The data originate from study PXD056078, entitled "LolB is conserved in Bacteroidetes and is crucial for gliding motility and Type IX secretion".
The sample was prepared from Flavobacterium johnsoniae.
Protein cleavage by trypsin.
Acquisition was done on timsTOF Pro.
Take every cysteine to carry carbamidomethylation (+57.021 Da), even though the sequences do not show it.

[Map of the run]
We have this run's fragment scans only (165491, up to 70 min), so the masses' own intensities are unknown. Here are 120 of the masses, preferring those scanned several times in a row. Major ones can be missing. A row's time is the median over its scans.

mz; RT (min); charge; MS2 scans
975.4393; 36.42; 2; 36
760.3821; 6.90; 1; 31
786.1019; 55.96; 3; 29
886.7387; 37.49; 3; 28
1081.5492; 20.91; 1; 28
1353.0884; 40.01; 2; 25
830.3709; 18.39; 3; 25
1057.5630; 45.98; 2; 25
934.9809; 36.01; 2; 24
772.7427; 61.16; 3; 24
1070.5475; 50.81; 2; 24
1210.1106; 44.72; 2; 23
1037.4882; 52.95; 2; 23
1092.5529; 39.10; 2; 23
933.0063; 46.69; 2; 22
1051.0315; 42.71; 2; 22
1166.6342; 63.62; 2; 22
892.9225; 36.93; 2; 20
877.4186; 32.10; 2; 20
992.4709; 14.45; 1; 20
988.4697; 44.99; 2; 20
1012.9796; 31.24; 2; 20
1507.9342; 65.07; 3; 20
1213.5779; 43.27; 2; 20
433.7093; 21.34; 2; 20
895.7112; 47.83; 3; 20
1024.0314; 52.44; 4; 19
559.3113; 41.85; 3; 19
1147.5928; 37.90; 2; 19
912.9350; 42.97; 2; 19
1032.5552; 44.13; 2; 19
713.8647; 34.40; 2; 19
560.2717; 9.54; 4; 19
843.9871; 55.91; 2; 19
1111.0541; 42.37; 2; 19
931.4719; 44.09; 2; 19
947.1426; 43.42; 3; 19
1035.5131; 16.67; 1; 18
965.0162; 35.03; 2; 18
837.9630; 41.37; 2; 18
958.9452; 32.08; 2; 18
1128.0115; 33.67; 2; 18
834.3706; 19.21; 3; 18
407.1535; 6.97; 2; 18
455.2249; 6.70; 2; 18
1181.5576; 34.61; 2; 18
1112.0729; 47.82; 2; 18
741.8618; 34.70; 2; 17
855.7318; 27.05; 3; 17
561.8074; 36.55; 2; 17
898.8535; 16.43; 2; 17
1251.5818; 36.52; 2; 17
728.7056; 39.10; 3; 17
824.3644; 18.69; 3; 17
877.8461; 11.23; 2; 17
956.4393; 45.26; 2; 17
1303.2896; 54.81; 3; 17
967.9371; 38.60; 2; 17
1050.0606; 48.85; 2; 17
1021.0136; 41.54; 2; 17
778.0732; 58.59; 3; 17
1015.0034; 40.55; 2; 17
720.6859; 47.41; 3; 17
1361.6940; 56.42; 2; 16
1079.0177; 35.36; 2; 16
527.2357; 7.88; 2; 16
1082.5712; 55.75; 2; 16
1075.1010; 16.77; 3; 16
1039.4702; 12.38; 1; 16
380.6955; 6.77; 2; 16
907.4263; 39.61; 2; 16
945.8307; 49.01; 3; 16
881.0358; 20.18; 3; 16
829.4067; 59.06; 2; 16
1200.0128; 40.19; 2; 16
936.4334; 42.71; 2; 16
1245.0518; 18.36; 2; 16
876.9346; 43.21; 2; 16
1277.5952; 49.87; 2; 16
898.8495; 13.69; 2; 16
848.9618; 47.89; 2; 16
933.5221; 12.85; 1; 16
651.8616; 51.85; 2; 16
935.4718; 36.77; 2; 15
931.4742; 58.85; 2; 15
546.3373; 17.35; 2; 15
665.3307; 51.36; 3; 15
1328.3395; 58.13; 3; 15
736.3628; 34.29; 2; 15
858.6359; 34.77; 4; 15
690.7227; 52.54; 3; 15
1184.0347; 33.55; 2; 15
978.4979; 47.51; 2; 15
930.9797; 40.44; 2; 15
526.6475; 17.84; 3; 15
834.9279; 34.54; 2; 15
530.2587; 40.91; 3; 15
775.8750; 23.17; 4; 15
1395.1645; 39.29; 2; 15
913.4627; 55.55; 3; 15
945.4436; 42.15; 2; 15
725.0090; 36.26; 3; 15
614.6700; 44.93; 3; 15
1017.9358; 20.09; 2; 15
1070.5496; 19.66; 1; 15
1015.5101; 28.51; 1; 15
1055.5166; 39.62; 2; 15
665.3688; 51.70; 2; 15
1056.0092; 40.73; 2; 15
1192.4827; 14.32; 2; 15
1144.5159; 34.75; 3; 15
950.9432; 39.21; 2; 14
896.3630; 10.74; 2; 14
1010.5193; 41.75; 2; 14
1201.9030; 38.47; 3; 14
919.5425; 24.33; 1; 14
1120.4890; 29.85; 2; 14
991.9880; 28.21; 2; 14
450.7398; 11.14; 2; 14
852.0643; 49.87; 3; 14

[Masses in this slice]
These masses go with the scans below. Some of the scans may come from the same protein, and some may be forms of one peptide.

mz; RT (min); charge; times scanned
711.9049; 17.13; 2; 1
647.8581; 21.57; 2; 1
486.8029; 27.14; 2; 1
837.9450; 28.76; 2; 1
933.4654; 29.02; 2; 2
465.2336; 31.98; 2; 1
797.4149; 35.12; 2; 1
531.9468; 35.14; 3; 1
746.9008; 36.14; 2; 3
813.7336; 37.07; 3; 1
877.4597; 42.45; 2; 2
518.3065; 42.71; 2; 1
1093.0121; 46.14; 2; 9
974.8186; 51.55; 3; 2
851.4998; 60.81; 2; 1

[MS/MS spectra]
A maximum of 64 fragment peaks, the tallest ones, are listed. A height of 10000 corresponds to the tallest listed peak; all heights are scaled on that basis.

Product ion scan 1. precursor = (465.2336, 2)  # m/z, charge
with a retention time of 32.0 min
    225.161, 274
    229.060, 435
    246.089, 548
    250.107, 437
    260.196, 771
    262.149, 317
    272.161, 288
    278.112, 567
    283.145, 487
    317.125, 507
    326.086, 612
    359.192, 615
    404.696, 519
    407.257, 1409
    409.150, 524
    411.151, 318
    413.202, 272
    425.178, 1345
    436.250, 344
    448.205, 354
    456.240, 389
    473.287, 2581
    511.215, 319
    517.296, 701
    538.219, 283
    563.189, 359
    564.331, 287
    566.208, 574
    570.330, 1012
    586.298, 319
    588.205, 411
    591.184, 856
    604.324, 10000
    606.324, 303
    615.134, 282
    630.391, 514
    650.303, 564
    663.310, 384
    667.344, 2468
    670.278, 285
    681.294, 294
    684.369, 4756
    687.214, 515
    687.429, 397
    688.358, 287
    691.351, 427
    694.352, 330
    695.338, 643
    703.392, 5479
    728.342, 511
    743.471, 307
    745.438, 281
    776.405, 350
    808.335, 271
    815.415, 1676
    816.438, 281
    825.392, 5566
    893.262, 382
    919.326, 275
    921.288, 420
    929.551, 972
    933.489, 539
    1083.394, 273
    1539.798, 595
Leading candidate: NMNYFLK (95%)
Fragment ions:
    225.161, 274 "?"
    229.060, 435 "b2-NH3"
    246.089, 548 "b2"
    250.107, 437 "?"
    260.196, 771 "y2"
    262.149, 317 "?"
    272.161, 288 "?"
    278.112, 567 "?"
    283.145, 487 "?"
    317.125, 507 "?"
    326.086, 612 "?"
    359.192, 615 "?"
    404.696, 519 "?"
    407.257, 1409 "?"
    409.150, 524 "?"
    411.151, 318 "?"
    413.202, 272 "?"
    425.178, 1345 "?"
    436.250, 344 "?"
    448.205, 354 "?"
    456.240, 389 "?"
    473.287, 2581 "?"
    511.215, 319 "?"
    517.296, 701 "?"
    538.219, 283 "?"
    563.189, 359 "?"
    564.331, 287 "?"
    566.208, 574 "?"
    570.330, 1012 "y4"
    586.298, 319 "?"
    588.205, 411 "?"
    591.184, 856 "?"
    604.324, 10000 "?"
    606.324, 303 "?"
    615.134, 282 "?"
    630.391, 514 "?"
    650.303, 564 "?"
    663.310, 384 "?"
    667.344, 2468 "y5-NH3"
    670.278, 285 "b5"
    681.294, 294 "?"
    684.369, 4756 "y5"
    687.214, 515 "?"
    687.429, 397 "?"
    688.358, 287 "?"
    691.351, 427 "?"
    694.352, 330 "?"
    695.338, 643 "?"
    703.392, 5479 "?"
    728.342, 511 "?"
    743.471, 307 "?"
    745.438, 281 "?"
    776.405, 350 "?"
    808.335, 271 "?"
    815.415, 1676 "y6"
    816.438, 281 "?"
    825.392, 5566 "?"
    893.262, 382 "?"
    919.326, 275 "?"
    921.288, 420 "?"
    929.551, 972 "?"
    933.489, 539 "?"
    1083.394, 273 "?"
    1539.798, 595 "?"

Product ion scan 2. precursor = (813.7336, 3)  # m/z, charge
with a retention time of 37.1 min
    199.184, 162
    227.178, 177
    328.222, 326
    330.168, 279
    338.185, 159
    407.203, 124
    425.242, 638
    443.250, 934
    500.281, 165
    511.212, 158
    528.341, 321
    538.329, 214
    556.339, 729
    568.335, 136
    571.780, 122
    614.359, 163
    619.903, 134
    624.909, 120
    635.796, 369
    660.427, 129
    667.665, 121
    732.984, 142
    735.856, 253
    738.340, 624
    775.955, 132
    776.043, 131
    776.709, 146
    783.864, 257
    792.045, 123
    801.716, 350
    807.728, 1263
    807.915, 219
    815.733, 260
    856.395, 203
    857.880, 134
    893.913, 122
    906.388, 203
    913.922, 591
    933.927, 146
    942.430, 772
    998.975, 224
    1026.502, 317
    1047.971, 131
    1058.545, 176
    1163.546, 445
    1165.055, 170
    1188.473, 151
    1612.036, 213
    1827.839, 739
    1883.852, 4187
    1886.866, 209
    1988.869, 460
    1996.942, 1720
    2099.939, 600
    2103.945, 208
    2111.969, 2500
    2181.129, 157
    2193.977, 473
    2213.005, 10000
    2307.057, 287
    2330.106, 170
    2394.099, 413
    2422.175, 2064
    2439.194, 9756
Leading candidate: ILTDIGDNQSIENHLSTYSYR (90%)
Fragment ions:
    199.184, 162 "a2"
    227.178, 177 "b2"
    328.222, 326 "b3"
    330.168, 279 "internal LTD"
    338.185, 159 "y2"
    407.203, 124 "y3-H2O"
    425.242, 638 "b4-H2O"
    443.250, 934 "b4"
    500.281, 165 "?"
    511.212, 158 "?"
    528.341, 321 "a5"
    538.329, 214 "b5-H2O"
    556.339, 729 "b5"
    568.335, 136 "?"
    571.780, 122 "?"
    614.359, 163 "?"
    619.903, 134 "?"
    624.909, 120 "?"
    635.796, 369 "?"
    660.427, 129 "?"
    667.665, 121 "?"
    732.984, 142 "?"
    735.856, 253 "?"
    738.340, 624 "y19+++"
    775.955, 132 "?"
    776.043, 131 "y20+++"
    776.709, 146 "?"
    783.864, 257 "?"
    792.045, 123 "?"
    801.716, 350 "?"
    807.728, 1263 "precursor-H2O+++"
    807.915, 219 "?"
    815.733, 260 "?"
    856.395, 203 "?"
    857.880, 134 "?"
    893.913, 122 "?"
    906.388, 203 "?"
    913.922, 591 "y15++"
    933.927, 146 "y16-NH3++"
    942.430, 772 "y16++"
    998.975, 224 "y17++"
    1026.502, 317 "y8"
    1047.971, 131 "y18-NH3++"
    1058.545, 176 "?"
    1163.546, 445 "y20++"
    1165.055, 170 "?"
    1188.473, 151 "?"
    1612.036, 213 "?"
    1827.839, 739 "?"
    1883.852, 4187 "y16"
    1886.866, 209 "?"
    1988.869, 460 "?"
    1996.942, 1720 "y17"
    2099.939, 600 "?"
    2103.945, 208 "?"
    2111.969, 2500 "y18"
    2181.129, 157 "?"
    2193.977, 473 "?"
    2213.005, 10000 "y19"
    2307.057, 287 "?"
    2330.106, 170 "?"
    2394.099, 413 "?"
    2422.175, 2064 "?"
    2439.194, 9756 "precursor"

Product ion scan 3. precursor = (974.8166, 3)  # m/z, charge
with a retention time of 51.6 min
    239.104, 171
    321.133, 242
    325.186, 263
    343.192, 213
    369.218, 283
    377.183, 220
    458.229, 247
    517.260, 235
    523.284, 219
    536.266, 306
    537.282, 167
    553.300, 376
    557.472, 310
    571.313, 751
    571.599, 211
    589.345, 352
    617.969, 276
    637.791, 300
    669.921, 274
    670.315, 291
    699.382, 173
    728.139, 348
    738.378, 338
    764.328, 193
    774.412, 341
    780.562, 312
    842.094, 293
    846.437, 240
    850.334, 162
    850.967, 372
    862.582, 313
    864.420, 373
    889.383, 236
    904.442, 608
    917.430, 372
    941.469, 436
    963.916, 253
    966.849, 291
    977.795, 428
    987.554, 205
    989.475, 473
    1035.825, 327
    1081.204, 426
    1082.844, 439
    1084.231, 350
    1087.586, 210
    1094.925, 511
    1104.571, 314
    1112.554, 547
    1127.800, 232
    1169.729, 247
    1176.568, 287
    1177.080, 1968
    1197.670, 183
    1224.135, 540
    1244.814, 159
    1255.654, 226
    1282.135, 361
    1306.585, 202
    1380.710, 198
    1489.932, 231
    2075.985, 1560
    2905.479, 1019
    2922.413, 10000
Leading candidate: TLQDLQFPTVLETISDGCNTDIGKEK (60%)
Fragment ions:
    239.104, 171 "?"
    321.133, 242 "?"
    325.186, 263 "b3-H2O"
    343.192, 213 "b3"
    369.218, 283 "?"
    377.183, 220 "?"
    458.229, 247 "b4"
    517.260, 235 "?"
    523.284, 219 "?"
    536.266, 306 "?"
    537.282, 167 "?"
    553.300, 376 "b5-H2O"
    557.472, 310 "?"
    571.313, 751 "b5"
    571.599, 211 "?"
    589.345, 352 "?"
    617.969, 276 "?"
    637.791, 300 "?"
    669.921, 274 "?"
    670.315, 291 "?"
    699.382, 173 "?"
    728.139, 348 "?"
    738.378, 338 "?"
    764.328, 193 "?"
    774.412, 341 "?"
    780.562, 312 "?"
    842.094, 293 "?"
    846.437, 240 "b7"
    850.334, 162 "?"
    850.967, 372 "?"
    862.582, 313 "?"
    864.420, 373 "?"
    889.383, 236 "?"
    904.442, 608 "?"
    917.430, 372 "?"
    941.469, 436 "?"
    963.916, 253 "?"
    966.849, 291 "?"
    977.795, 428 "?"
    987.554, 205 "?"
    989.475, 473 "?"
    1035.825, 327 "?"
    1081.204, 426 "?"
    1082.844, 439 "?"
    1084.231, 350 "?"
    1087.586, 210 "?"
    1094.925, 511 "?"
    1104.571, 314 "?"
    1112.554, 547 "y20++"
    1127.800, 232 "?"
    1169.729, 247 "?"
    1176.568, 287 "y21++"
    1177.080, 1968 "?"
    1197.670, 183 "?"
    1224.135, 540 "?"
    1244.814, 159 "?"
    1255.654, 226 "?"
    1282.135, 361 "y23-NH3++"
    1306.585, 202 "?"
    1380.710, 198 "?"
    1489.932, 231 "?"
    2075.985, 1560 "?"
    2905.479, 1019 "?"
    2922.413, 10000 "?"

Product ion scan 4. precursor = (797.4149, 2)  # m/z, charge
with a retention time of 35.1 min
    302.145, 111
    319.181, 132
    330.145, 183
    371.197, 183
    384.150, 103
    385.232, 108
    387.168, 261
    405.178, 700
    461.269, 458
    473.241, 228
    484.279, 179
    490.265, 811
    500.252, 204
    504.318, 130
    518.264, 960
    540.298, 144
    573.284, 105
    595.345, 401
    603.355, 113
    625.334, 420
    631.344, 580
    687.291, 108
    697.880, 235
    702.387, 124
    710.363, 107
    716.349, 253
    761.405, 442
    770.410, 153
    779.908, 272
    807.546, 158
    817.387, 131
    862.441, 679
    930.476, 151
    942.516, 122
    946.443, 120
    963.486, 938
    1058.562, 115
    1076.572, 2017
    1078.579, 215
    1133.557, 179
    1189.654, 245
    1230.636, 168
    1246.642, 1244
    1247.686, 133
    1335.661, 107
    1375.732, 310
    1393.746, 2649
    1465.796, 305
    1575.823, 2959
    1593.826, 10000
Leading candidate: EAFGIITTHYSNLK (99%)
Fragment ions:
    302.145, 111 "?"
    319.181, 132 "?"
    330.145, 183 "b3-H2O"
    371.197, 183 "?"
    384.150, 103 "?"
    385.232, 108 "?"
    387.168, 261 "b4-H2O"
    405.178, 700 "b4"
    461.269, 458 "y4"
    473.241, 228 "y8-H2O++"
    484.279, 179 "?"
    490.265, 811 "a5"
    500.252, 204 "b5-H2O"
    504.318, 130 "?"
    518.264, 960 "b5"
    540.298, 144 "?"
    573.284, 105 "?"
    595.345, 401 "?"
    603.355, 113 "?"
    625.334, 420 "?"
    631.344, 580 "b6"
    687.291, 108 "?"
    697.880, 235 "?"
    702.387, 124 "?"
    710.363, 107 "?"
    716.349, 253 "?"
    761.405, 442 "?"
    770.410, 153 "?"
    779.908, 272 "?"
    807.546, 158 "?"
    817.387, 131 "?"
    862.441, 679 "y7"
    930.476, 151 "?"
    942.516, 122 "?"
    946.443, 120 "?"
    963.486, 938 "y8"
    1058.562, 115 "y9-H2O"
    1076.572, 2017 "y9"
    1078.579, 215 "?"
    1133.557, 179 "b10"
    1189.654, 245 "y10"
    1230.636, 168 "?"
    1246.642, 1244 "?"
    1247.686, 133 "?"
    1335.661, 107 "?"
    1375.732, 310 "y12-H2O"
    1393.746, 2649 "y12"
    1465.796, 305 "?"
    1575.823, 2959 "?"
    1593.826, 10000 "precursor"

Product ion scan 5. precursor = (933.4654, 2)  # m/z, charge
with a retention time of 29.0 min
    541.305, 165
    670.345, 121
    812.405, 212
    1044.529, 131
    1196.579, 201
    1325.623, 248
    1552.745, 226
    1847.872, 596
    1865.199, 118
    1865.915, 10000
Leading candidate: ELANLEYEEKEEITR (90%)
Fragment ions:
    541.305, 165 "b5"
    670.345, 121 "b6"
    812.405, 212 "y13++"
    1044.529, 131 "?"
    1196.579, 201 "y9"
    1325.623, 248 "y10"
    1552.745, 226 "y12"
    1847.872, 596 "?"
    1865.199, 118 "?"
    1865.915, 10000 "precursor"

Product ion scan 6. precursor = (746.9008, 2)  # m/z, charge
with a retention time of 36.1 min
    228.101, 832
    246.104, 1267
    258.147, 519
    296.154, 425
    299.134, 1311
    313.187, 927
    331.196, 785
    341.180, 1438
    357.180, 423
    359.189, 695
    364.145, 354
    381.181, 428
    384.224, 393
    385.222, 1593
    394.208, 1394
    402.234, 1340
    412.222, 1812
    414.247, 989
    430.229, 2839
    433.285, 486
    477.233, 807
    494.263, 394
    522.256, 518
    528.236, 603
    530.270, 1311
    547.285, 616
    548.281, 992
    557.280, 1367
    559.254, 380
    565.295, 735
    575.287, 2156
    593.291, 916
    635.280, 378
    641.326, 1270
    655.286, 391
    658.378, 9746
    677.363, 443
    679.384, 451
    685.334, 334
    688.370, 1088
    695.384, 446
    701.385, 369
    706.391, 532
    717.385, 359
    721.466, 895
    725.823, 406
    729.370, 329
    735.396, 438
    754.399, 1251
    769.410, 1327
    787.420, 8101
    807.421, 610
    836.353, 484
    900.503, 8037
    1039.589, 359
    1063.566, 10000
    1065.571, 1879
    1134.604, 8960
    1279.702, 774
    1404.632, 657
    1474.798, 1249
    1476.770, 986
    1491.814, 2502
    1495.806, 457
Leading candidate: TGSIAYIEPEATLK (90%)
Fragment ions:
    228.101, 832 "b3-H2O"
    246.104, 1267 "b3"
    258.147, 519 "internal GSI"
    296.154, 425 "?"
    299.134, 1311 "?"
    313.187, 927 "?"
    331.196, 785 "a4"
    341.180, 1438 "b4-H2O"
    357.180, 423 "?"
    359.189, 695 "b4"
    364.145, 354 "?"
    381.181, 428 "?"
    384.224, 393 "?"
    385.222, 1593 "?"
    394.208, 1394 "y7++"
    402.234, 1340 "a5"
    412.222, 1812 "b5-H2O"
    414.247, 989 "?"
    430.229, 2839 "b5"
    433.285, 486 "?"
    477.233, 807 "internal AYIE"
    494.263, 394 "?"
    522.256, 518 "?"
    528.236, 603 "?"
    530.270, 1311 "?"
    547.285, 616 "?"
    548.281, 992 "?"
    557.280, 1367 "?"
    559.254, 380 "?"
    565.295, 735 "a6"
    575.287, 2156 "b6-H2O"
    593.291, 916 "b6"
    635.280, 378 "?"
    641.326, 1270 "?"
    655.286, 391 "?"
    658.378, 9746 "y6"
    677.363, 443 "?"
    679.384, 451 "?"
    685.334, 334 "?"
    688.370, 1088 "b7-H2O"
    695.384, 446 "?"
    701.385, 369 "?"
    706.391, 532 "?"
    717.385, 359 "?"
    721.466, 895 "?"
    725.823, 406 "?"
    729.370, 329 "?"
    735.396, 438 "?"
    754.399, 1251 "?"
    769.410, 1327 "y7-H2O"
    787.420, 8101 "y7"
    807.421, 610 "?"
    836.353, 484 "?"
    900.503, 8037 "y8"
    1039.589, 359 "?"
    1063.566, 10000 "y9"
    1065.571, 1879 "?"
    1134.604, 8960 "y10"
    1279.702, 774 "?"
    1404.632, 657 "?"
    1474.798, 1249 "?"
    1476.770, 986 "?"
    1491.814, 2502 "?"
    1495.806, 457 "?"

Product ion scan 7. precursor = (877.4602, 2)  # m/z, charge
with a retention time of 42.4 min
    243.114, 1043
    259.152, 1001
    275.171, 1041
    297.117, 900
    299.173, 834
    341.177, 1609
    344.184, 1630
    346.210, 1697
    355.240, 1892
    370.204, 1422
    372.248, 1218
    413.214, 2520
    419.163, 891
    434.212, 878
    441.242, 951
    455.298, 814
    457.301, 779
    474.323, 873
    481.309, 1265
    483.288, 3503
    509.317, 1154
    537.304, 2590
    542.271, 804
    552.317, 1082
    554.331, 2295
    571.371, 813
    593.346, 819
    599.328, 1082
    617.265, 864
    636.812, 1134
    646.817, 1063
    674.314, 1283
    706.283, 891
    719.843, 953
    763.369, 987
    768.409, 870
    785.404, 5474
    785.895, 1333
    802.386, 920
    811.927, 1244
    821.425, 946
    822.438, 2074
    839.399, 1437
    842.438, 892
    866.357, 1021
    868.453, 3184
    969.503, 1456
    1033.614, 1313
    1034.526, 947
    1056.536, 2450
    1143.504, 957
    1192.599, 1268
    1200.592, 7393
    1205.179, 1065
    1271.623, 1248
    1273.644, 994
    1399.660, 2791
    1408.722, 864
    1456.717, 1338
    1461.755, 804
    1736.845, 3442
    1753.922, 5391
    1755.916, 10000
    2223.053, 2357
Leading candidate: LALGQAGSSFTFEVAQK (99%)
Fragment ions:
    243.114, 1043 "?"
    259.152, 1001 "?"
    275.171, 1041 "y2"
    297.117, 900 "?"
    299.173, 834 "internal LGQ"
    341.177, 1609 "?"
    344.184, 1630 "?"
    346.210, 1697 "y3"
    355.240, 1892 "b4"
    370.204, 1422 "?"
    372.248, 1218 "?"
    413.214, 2520 "?"
    419.163, 891 "?"
    434.212, 878 "?"
    441.242, 951 "?"
    455.298, 814 "a5"
    457.301, 779 "?"
    474.323, 873 "?"
    481.309, 1265 "?"
    483.288, 3503 "b5"
    509.317, 1154 "?"
    537.304, 2590 "b6-NH3"
    542.271, 804 "?"
    552.317, 1082 "?"
    554.331, 2295 "b6"
    571.371, 813 "?"
    593.346, 819 "b7-H2O"
    599.328, 1082 "?"
    617.265, 864 "?"
    636.812, 1134 "?"
    646.817, 1063 "?"
    674.314, 1283 "?"
    706.283, 891 "?"
    719.843, 953 "y14-H2O++"
    763.369, 987 "?"
    768.409, 870 "?"
    785.404, 5474 "b9"
    785.895, 1333 "?"
    802.386, 920 "?"
    811.927, 1244 "y16-H2O++"
    821.425, 946 "?"
    822.438, 2074 "y7"
    839.399, 1437 "?"
    842.438, 892 "?"
    866.357, 1021 "?"
    868.453, 3184 "precursor-H2O++"
    969.503, 1456 "y8"
    1033.614, 1313 "?"
    1034.526, 947 "?"
    1056.536, 2450 "y9"
    1143.504, 957 "?"
    1192.599, 1268 "?"
    1200.592, 7393 "y11"
    1205.179, 1065 "?"
    1271.623, 1248 "y12"
    1273.644, 994 "?"
    1399.660, 2791 "y13"
    1408.722, 864 "b14"
    1456.717, 1338 "y14"
    1461.755, 804 "b15-H2O"
    1736.845, 3442 "?"
    1753.922, 5391 "precursor"
    1755.916, 10000 "?"
    2223.053, 2357 "?"

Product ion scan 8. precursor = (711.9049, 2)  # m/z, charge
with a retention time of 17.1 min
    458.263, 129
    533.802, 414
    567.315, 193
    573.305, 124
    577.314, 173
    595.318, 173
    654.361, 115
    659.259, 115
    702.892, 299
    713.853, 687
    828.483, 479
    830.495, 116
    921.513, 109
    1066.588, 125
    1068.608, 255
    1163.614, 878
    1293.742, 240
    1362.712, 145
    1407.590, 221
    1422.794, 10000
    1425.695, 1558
Leading candidate: KEVTHPQTIELK (90%)
Fragment ions:
    458.263, 129 "b4"
    533.802, 414 "y9++"
    567.315, 193 "?"
    573.305, 124 "b10-H2O++"
    577.314, 173 "b5-H2O"
    595.318, 173 "b5"
    654.361, 115 "?"
    659.259, 115 "?"
    702.892, 299 "precursor-H2O++"
    713.853, 687 "?"
    828.483, 479 "y7"
    830.495, 116 "?"
    921.513, 109 "?"
    1066.588, 125 "y9"
    1068.608, 255 "?"
    1163.614, 878 "b10"
    1293.742, 240 "?"
    1362.712, 145 "?"
    1407.590, 221 "?"
    1422.794, 10000 "precursor"
    1425.695, 1558 "?"

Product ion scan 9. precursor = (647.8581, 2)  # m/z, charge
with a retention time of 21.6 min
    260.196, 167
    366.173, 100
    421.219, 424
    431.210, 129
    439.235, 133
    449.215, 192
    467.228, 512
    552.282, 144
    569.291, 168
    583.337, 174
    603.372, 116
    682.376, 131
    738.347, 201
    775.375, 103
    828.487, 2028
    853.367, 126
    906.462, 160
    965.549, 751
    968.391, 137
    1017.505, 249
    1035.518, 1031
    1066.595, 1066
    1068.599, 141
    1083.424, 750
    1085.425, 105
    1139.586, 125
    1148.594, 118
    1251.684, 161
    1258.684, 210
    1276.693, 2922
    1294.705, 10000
Relative to scan 8, the neutral mass is about 128.09 Da lighter. Shared peaks include scan 8's y7 and y9. Shifted by that mass: that scan's b5 to 467.23 (b4 here), b10 to 1035.52 (b9 here).
Leading candidate: EVTHPQTIELK (99%)
Fragment ions:
    260.196, 167 "y2"
    366.173, 100 "?"
    421.219, 424 "?"
    431.210, 129 "?"
    439.235, 133 "a4"
    449.215, 192 "b4-H2O"
    467.228, 512 "b4"
    552.282, 144 "?"
    569.291, 168 "?"
    583.337, 174 "y10++"
    603.372, 116 "y5"
    682.376, 131 "internal PQTIEL"
    738.347, 201 "?"
    775.375, 103 "b7-H2O"
    828.487, 2028 "y7"
    853.367, 126 "?"
    906.462, 160 "b8"
    965.549, 751 "y8"
    968.391, 137 "?"
    1017.505, 249 "b9-H2O"
    1035.518, 1031 "b9"
    1066.595, 1066 "y9"
    1068.599, 141 "?"
    1083.424, 750 "?"
    1085.425, 105 "?"
    1139.586, 125 "?"
    1148.594, 118 "b10"
    1251.684, 161 "?"
    1258.684, 210 "?"
    1276.693, 2922 "?"
    1294.705, 10000 "precursor"

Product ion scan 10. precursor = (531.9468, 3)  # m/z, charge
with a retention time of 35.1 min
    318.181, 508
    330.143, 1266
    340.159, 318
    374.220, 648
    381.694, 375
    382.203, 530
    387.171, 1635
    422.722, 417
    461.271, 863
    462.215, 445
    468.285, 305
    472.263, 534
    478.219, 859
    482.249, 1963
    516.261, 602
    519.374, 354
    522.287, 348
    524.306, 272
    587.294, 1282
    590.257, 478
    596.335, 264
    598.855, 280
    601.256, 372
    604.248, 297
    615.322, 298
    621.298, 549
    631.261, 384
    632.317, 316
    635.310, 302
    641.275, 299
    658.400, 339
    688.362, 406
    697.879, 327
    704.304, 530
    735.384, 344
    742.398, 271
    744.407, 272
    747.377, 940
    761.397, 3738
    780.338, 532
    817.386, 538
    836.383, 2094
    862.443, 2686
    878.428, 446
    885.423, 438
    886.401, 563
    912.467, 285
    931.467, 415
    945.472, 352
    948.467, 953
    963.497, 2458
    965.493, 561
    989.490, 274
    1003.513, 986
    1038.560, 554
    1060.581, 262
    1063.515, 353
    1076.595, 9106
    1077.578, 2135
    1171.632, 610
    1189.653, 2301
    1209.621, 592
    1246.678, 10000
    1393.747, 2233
Same neutral mass as scan 4, in a different charge state and at about the same time. Recurring here: that scan's y4, y7, y8, y10 and y12.
Leading candidate: EAFGIITTHYSNLK (99%)
Fragment ions:
    318.181, 508 "internal FGI"
    330.143, 1266 "b3-H2O"
    340.159, 318 "internal TTH"
    374.220, 648 "?"
    381.694, 375 "?"
    382.203, 530 "?"
    387.171, 1635 "b4-H2O"
    422.722, 417 "y7-H2O++"
    461.271, 863 "y4"
    462.215, 445 "?"
    468.285, 305 "?"
    472.263, 534 "?"
    478.219, 859 "?"
    482.249, 1963 "y8++"
    516.261, 602 "?"
    519.374, 354 "?"
    522.287, 348 "?"
    524.306, 272 "?"
    587.294, 1282 "?"
    590.257, 478 "?"
    596.335, 264 "?"
    598.855, 280 "?"
    601.256, 372 "?"
    604.248, 297 "?"
    615.322, 298 "y11-NH3++"
    621.298, 549 "?"
    631.261, 384 "?"
    632.317, 316 "?"
    635.310, 302 "?"
    641.275, 299 "?"
    658.400, 339 "?"
    688.362, 406 "y12-H2O++"
    697.879, 327 "?"
    704.304, 530 "?"
    735.384, 344 "?"
    742.398, 271 "?"
    744.407, 272 "?"
    747.377, 940 "?"
    761.397, 3738 "y6"
    780.338, 532 "?"
    817.386, 538 "?"
    836.383, 2094 "?"
    862.443, 2686 "y7"
    878.428, 446 "?"
    885.423, 438 "?"
    886.401, 563 "?"
    912.467, 285 "?"
    931.467, 415 "?"
    945.472, 352 "y8-H2O"
    948.467, 953 "?"
    963.497, 2458 "y8"
    965.493, 561 "?"
    989.490, 274 "?"
    1003.513, 986 "?"
    1038.560, 554 "?"
    1060.581, 262 "?"
    1063.515, 353 "?"
    1076.595, 9106 "?"
    1077.578, 2135 "?"
    1171.632, 610 "y10-H2O"
    1189.653, 2301 "y10"
    1209.621, 592 "?"
    1246.678, 10000 "y11"
    1393.747, 2233 "y12"

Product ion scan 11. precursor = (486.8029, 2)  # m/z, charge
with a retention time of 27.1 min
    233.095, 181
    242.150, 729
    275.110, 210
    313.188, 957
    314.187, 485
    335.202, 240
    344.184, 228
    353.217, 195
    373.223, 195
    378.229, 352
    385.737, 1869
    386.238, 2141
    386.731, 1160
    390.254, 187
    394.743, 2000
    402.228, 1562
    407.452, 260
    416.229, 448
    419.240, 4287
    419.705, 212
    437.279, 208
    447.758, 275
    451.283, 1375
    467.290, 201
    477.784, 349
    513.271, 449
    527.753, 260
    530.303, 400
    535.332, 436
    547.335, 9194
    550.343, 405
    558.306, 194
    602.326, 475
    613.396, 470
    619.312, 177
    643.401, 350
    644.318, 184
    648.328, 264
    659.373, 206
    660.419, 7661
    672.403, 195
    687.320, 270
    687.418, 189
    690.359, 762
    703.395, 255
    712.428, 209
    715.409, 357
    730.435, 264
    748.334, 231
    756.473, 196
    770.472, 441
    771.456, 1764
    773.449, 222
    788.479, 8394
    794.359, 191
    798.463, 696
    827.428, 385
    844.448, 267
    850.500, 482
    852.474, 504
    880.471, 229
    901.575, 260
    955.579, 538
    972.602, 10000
Leading candidate: ALQIKPFR (99%)
Fragment ions:
    233.095, 181 "?"
    242.150, 729 "internal LQ"
    275.110, 210 "?"
    313.188, 957 "b3"
    314.187, 485 "?"
    335.202, 240 "?"
    344.184, 228 "?"
    353.217, 195 "?"
    373.223, 195 "internal KPF"
    378.229, 352 "?"
    385.737, 1869 "?"
    386.238, 2141 "?"
    386.731, 1160 "?"
    390.254, 187 "?"
    394.743, 2000 "y6++"
    402.228, 1562 "?"
    407.452, 260 "?"
    416.229, 448 "?"
    419.240, 4287 "y3"
    419.705, 212 "?"
    437.279, 208 "?"
    447.758, 275 "?"
    451.283, 1375 "y7++"
    467.290, 201 "?"
    477.784, 349 "?"
    513.271, 449 "?"
    527.753, 260 "?"
    530.303, 400 "?"
    535.332, 436 "?"
    547.335, 9194 "y4"
    550.343, 405 "?"
    558.306, 194 "?"
    602.326, 475 "?"
    613.396, 470 "?"
    619.312, 177 "?"
    643.401, 350 "?"
    644.318, 184 "?"
    648.328, 264 "?"
    659.373, 206 "?"
    660.419, 7661 "y5"
    672.403, 195 "?"
    687.320, 270 "?"
    687.418, 189 "?"
    690.359, 762 "?"
    703.395, 255 "?"
    712.428, 209 "?"
    715.409, 357 "?"
    730.435, 264 "?"
    748.334, 231 "?"
    756.473, 196 "?"
    770.472, 441 "?"
    771.456, 1764 "y6-NH3"
    773.449, 222 "?"
    788.479, 8394 "y6"
    794.359, 191 "?"
    798.463, 696 "?"
    827.428, 385 "?"
    844.448, 267 "?"
    850.500, 482 "?"
    852.474, 504 "?"
    880.471, 229 "?"
    901.575, 260 "?"
    955.579, 538 "?"
    972.602, 10000 "precursor"

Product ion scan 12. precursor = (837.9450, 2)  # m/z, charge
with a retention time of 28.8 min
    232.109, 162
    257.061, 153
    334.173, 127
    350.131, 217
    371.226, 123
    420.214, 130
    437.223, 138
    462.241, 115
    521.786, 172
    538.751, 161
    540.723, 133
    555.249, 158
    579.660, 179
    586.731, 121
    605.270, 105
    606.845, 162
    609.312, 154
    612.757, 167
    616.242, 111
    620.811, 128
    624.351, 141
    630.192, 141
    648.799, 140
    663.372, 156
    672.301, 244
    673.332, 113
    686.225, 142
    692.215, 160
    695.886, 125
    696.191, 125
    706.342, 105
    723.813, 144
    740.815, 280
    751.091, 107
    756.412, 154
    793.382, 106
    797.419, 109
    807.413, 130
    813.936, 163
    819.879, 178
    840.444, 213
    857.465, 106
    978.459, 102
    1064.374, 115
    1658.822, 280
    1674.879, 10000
Leading candidate: YGEIKDNASPALAGIR (90%)
Fragment ions:
    232.109, 162 "?"
    257.061, 153 "?"
    334.173, 127 "?"
    350.131, 217 "b3"
    371.226, 123 "?"
    420.214, 130 "?"
    437.223, 138 "?"
    462.241, 115 "?"
    521.786, 172 "?"
    538.751, 161 "?"
    540.723, 133 "?"
    555.249, 158 "?"
    579.660, 179 "?"
    586.731, 121 "?"
    605.270, 105 "?"
    606.845, 162 "y12++"
    609.312, 154 "?"
    612.757, 167 "?"
    616.242, 111 "?"
    620.811, 128 "?"
    624.351, 141 "?"
    630.192, 141 "?"
    648.799, 140 "?"
    663.372, 156 "y13++"
    672.301, 244 "?"
    673.332, 113 "?"
    686.225, 142 "?"
    692.215, 160 "?"
    695.886, 125 "?"
    696.191, 125 "?"
    706.342, 105 "b6"
    723.813, 144 "?"
    740.815, 280 "?"
    751.091, 107 "?"
    756.412, 154 "y15++"
    793.382, 106 "?"
    797.419, 109 "?"
    807.413, 130 "?"
    813.936, 163 "?"
    819.879, 178 "?"
    840.444, 213 "?"
    857.465, 106 "?"
    978.459, 102 "b9"
    1064.374, 115 "?"
    1658.822, 280 "?"
    1674.879, 10000 "precursor"

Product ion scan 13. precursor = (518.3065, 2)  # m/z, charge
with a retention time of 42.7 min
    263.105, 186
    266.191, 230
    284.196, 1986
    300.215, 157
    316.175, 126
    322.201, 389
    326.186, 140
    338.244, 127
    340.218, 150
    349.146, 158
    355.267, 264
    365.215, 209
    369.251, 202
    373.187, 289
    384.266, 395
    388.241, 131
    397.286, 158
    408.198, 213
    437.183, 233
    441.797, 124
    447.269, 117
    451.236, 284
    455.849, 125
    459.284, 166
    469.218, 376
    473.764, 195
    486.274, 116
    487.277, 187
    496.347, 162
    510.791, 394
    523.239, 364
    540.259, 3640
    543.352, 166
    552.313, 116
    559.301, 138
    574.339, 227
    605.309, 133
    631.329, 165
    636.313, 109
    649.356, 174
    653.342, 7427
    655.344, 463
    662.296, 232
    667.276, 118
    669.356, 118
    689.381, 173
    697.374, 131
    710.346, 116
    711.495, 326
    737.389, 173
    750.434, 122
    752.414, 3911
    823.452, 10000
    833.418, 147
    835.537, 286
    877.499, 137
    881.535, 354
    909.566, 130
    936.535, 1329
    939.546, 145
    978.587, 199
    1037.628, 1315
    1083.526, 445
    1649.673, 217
Leading candidate: VLAVLAMYR (99%)
Fragment ions:
    263.105, 186 "?"
    266.191, 230 "b3-H2O"
    284.196, 1986 "b3"
    300.215, 157 "?"
    316.175, 126 "?"
    322.201, 389 "?"
    326.186, 140 "?"
    338.244, 127 "?"
    340.218, 150 "?"
    349.146, 158 "?"
    355.267, 264 "?"
    365.215, 209 "?"
    369.251, 202 "?"
    373.187, 289 "?"
    384.266, 395 "?"
    388.241, 131 "?"
    397.286, 158 "?"
    408.198, 213 "?"
    437.183, 233 "?"
    441.797, 124 "?"
    447.269, 117 "?"
    451.236, 284 "?"
    455.849, 125 "?"
    459.284, 166 "?"
    469.218, 376 "y3"
    473.764, 195 "?"
    486.274, 116 "?"
    487.277, 187 "?"
    496.347, 162 "b5"
    510.791, 394 "?"
    523.239, 364 "y4-NH3"
    540.259, 3640 "y4"
    543.352, 166 "?"
    552.313, 116 "?"
    559.301, 138 "?"
    574.339, 227 "?"
    605.309, 133 "?"
    631.329, 165 "?"
    636.313, 109 "y5-NH3"
    649.356, 174 "?"
    653.342, 7427 "y5"
    655.344, 463 "?"
    662.296, 232 "?"
    667.276, 118 "?"
    669.356, 118 "?"
    689.381, 173 "?"
    697.374, 131 "?"
    710.346, 116 "?"
    711.495, 326 "?"
    737.389, 173 "?"
    750.434, 122 "?"
    752.414, 3911 "y6"
    823.452, 10000 "y7"
    833.418, 147 "?"
    835.537, 286 "?"
    877.499, 137 "?"
    881.535, 354 "?"
    909.566, 130 "?"
    936.535, 1329 "y8"
    939.546, 145 "?"
    978.587, 199 "?"
    1037.628, 1315 "?"
    1083.526, 445 "?"
    1649.673, 217 "?"

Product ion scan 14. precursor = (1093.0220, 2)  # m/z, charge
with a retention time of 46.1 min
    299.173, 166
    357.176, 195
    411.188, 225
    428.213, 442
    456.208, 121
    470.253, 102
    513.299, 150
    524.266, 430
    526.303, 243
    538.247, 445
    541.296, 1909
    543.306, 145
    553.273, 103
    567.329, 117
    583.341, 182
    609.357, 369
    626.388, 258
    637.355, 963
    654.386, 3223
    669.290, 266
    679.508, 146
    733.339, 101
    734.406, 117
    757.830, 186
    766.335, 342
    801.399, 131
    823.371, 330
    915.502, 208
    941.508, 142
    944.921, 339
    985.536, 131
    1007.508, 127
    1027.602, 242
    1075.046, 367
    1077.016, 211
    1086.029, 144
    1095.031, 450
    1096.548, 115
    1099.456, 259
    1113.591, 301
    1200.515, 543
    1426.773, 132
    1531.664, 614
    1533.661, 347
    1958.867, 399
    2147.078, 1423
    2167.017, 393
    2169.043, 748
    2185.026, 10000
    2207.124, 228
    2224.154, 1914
Leading candidate: ILANELPYATNANMMFDEK (90%)
Fragment ions:
    299.173, 166 "internal LAN"
    357.176, 195 "internal NEL"
    411.188, 225 "?"
    428.213, 442 "internal LANE"
    456.208, 121 "?"
    470.253, 102 "?"
    513.299, 150 "?"
    524.266, 430 "b5-NH3"
    526.303, 243 "?"
    538.247, 445 "y4"
    541.296, 1909 "b5"
    543.306, 145 "?"
    553.273, 103 "?"
    567.329, 117 "?"
    583.341, 182 "?"
    609.357, 369 "?"
    626.388, 258 "a6"
    637.355, 963 "b6-NH3"
    654.386, 3223 "b6"
    669.290, 266 "y5"
    679.508, 146 "?"
    733.339, 101 "?"
    734.406, 117 "b7-NH3"
    757.830, 186 "y13-NH3++"
    766.335, 342 "y13++"
    801.399, 131 "?"
    823.371, 330 "?"
    915.502, 208 "?"
    941.508, 142 "?"
    944.921, 339 "?"
    985.536, 131 "b9"
    1007.508, 127 "?"
    1027.602, 242 "?"
    1075.046, 367 "?"
    1077.016, 211 "?"
    1086.029, 144 "?"
    1095.031, 450 "?"
    1096.548, 115 "?"
    1099.456, 259 "y9"
    1113.591, 301 "?"
    1200.515, 543 "y10"
    1426.773, 132 "?"
    1531.664, 614 "y13"
    1533.661, 347 "?"
    1958.867, 399 "y17"
    2147.078, 1423 "?"
    2167.017, 393 "?"
    2169.043, 748 "?"
    2185.026, 10000 "precursor"
    2207.124, 228 "?"
    2224.154, 1914 "?"

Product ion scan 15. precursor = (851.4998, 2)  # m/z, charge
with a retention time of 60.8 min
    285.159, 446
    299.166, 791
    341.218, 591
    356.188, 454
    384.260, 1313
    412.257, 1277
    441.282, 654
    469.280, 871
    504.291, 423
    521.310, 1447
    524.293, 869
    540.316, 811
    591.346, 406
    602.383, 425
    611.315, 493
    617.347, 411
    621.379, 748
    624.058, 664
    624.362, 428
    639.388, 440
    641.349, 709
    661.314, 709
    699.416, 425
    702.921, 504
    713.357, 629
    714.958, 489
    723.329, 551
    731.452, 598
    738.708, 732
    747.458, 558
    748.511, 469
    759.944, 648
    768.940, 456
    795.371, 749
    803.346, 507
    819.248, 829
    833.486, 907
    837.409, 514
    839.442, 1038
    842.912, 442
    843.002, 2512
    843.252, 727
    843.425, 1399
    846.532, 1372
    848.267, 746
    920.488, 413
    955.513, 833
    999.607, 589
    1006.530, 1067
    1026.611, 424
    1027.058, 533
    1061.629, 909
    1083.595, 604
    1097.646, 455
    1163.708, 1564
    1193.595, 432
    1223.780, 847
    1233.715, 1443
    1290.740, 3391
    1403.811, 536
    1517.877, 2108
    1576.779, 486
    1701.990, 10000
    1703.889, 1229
Leading candidate: IANLGATTNVLLNFLK (99%)
Fragment ions:
    285.159, 446 "?"
    299.166, 791 "b3"
    341.218, 591 "internal LLN"
    356.188, 454 "?"
    384.260, 1313 "a4"
    412.257, 1277 "b4"
    441.282, 654 "a5"
    469.280, 871 "b5"
    504.291, 423 "y4-NH3"
    521.310, 1447 "y4"
    524.293, 869 "?"
    540.316, 811 "b6"
    591.346, 406 "?"
    602.383, 425 "?"
    611.315, 493 "?"
    617.347, 411 "?"
    621.379, 748 "?"
    624.058, 664 "?"
    624.362, 428 "?"
    639.388, 440 "?"
    641.349, 709 "b7"
    661.314, 709 "?"
    699.416, 425 "?"
    702.921, 504 "?"
    713.357, 629 "?"
    714.958, 489 "?"
    723.329, 551 "?"
    731.452, 598 "?"
    738.708, 732 "?"
    747.458, 558 "?"
    748.511, 469 "?"
    759.944, 648 "?"
    768.940, 456 "?"
    795.371, 749 "?"
    803.346, 507 "?"
    819.248, 829 "?"
    833.486, 907 "?"
    837.409, 514 "?"
    839.442, 1038 "b9-NH3"
    842.912, 442 "?"
    843.002, 2512 "precursor-NH3++"
    843.252, 727 "?"
    843.425, 1399 "?"
    846.532, 1372 "y7"
    848.267, 746 "?"
    920.488, 413 "?"
    955.513, 833 "b10"
    999.607, 589 "?"
    1006.530, 1067 "?"
    1026.611, 424 "?"
    1027.058, 533 "?"
    1061.629, 909 "y9"
    1083.595, 604 "?"
    1097.646, 455 "?"
    1163.708, 1564 "?"
    1193.595, 432 "?"
    1223.780, 847 "?"
    1233.715, 1443 "y11"
    1290.740, 3391 "y12"
    1403.811, 536 "y13"
    1517.877, 2108 "y14"
    1576.779, 486 "?"
    1701.990, 10000 "precursor"
    1703.889, 1229 "?"

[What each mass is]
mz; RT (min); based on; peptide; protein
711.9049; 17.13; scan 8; KEVTHPQTIELK; DNA mismatch repair protein MutS domain protein (A5FFT2)
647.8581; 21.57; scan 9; EVTHPQTIELK; DNA mismatch repair protein MutS domain protein (A5FFT2)
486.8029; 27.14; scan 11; ALQIKPFR; DNA mismatch repair protein MutS domain protein (A5FFT2)
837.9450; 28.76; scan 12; YGEIKDNASPALAGIR; DNA mismatch repair protein MutS domain protein (A5FFT2)
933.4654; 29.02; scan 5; ELANLEYEEKEEITR; DNA mismatch repair protein MutS domain protein (A5FFT2)
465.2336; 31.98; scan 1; NMNYFLK; DNA mismatch repair protein MutS domain protein (A5FFT2)
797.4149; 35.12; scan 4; EAFGIITTHYSNLK; DNA mismatch repair protein MutS domain protein (A5FFT2)
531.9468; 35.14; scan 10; EAFGIITTHYSNLK; DNA mismatch repair protein MutS domain protein (A5FFT2)
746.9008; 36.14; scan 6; TGSIAYIEPEATLK; DNA mismatch repair protein MutS domain protein (A5FFT2)
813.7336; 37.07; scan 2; ILTDIGDNQSIENHLSTYSYR; DNA mismatch repair protein MutS domain protein (A5FFT2)
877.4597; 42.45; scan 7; LALGQAGSSFTFEVAQK; DNA mismatch repair protein MutS domain protein (A5FFT2)
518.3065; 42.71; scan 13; VLAVLAMYR; DNA mismatch repair protein MutS domain protein (A5FFT2)
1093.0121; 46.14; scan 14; ILANELPYATNANMMFDEK; DNA mismatch repair protein MutS domain protein (A5FFT2)
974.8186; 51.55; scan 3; TLQDLQFPTVLETISDGCNTDIGKEK (uncertain); DNA mismatch repair protein MutS domain protein (A5FFT2), if the peptide is right
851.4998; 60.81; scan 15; IANLGATTNVLLNFLK; DNA mismatch repair protein MutS domain protein (A5FFT2)

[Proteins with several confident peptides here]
- Scans 1, 2, 4, 5, 6, 7, 8, 9, 10, 11, 12, 13, 14 and 15: 13 peptides of DNA mismatch repair protein MutS domain protein (Fjoh_2913, A5FFT2). These scans cover residues 34-41, 96-111, 144-159, 199-207, 220-233, 237-251, 321-332, 382-402, 405-411, 448-480 and 488-504 of its 721 residues. Scan 3 may belong here too.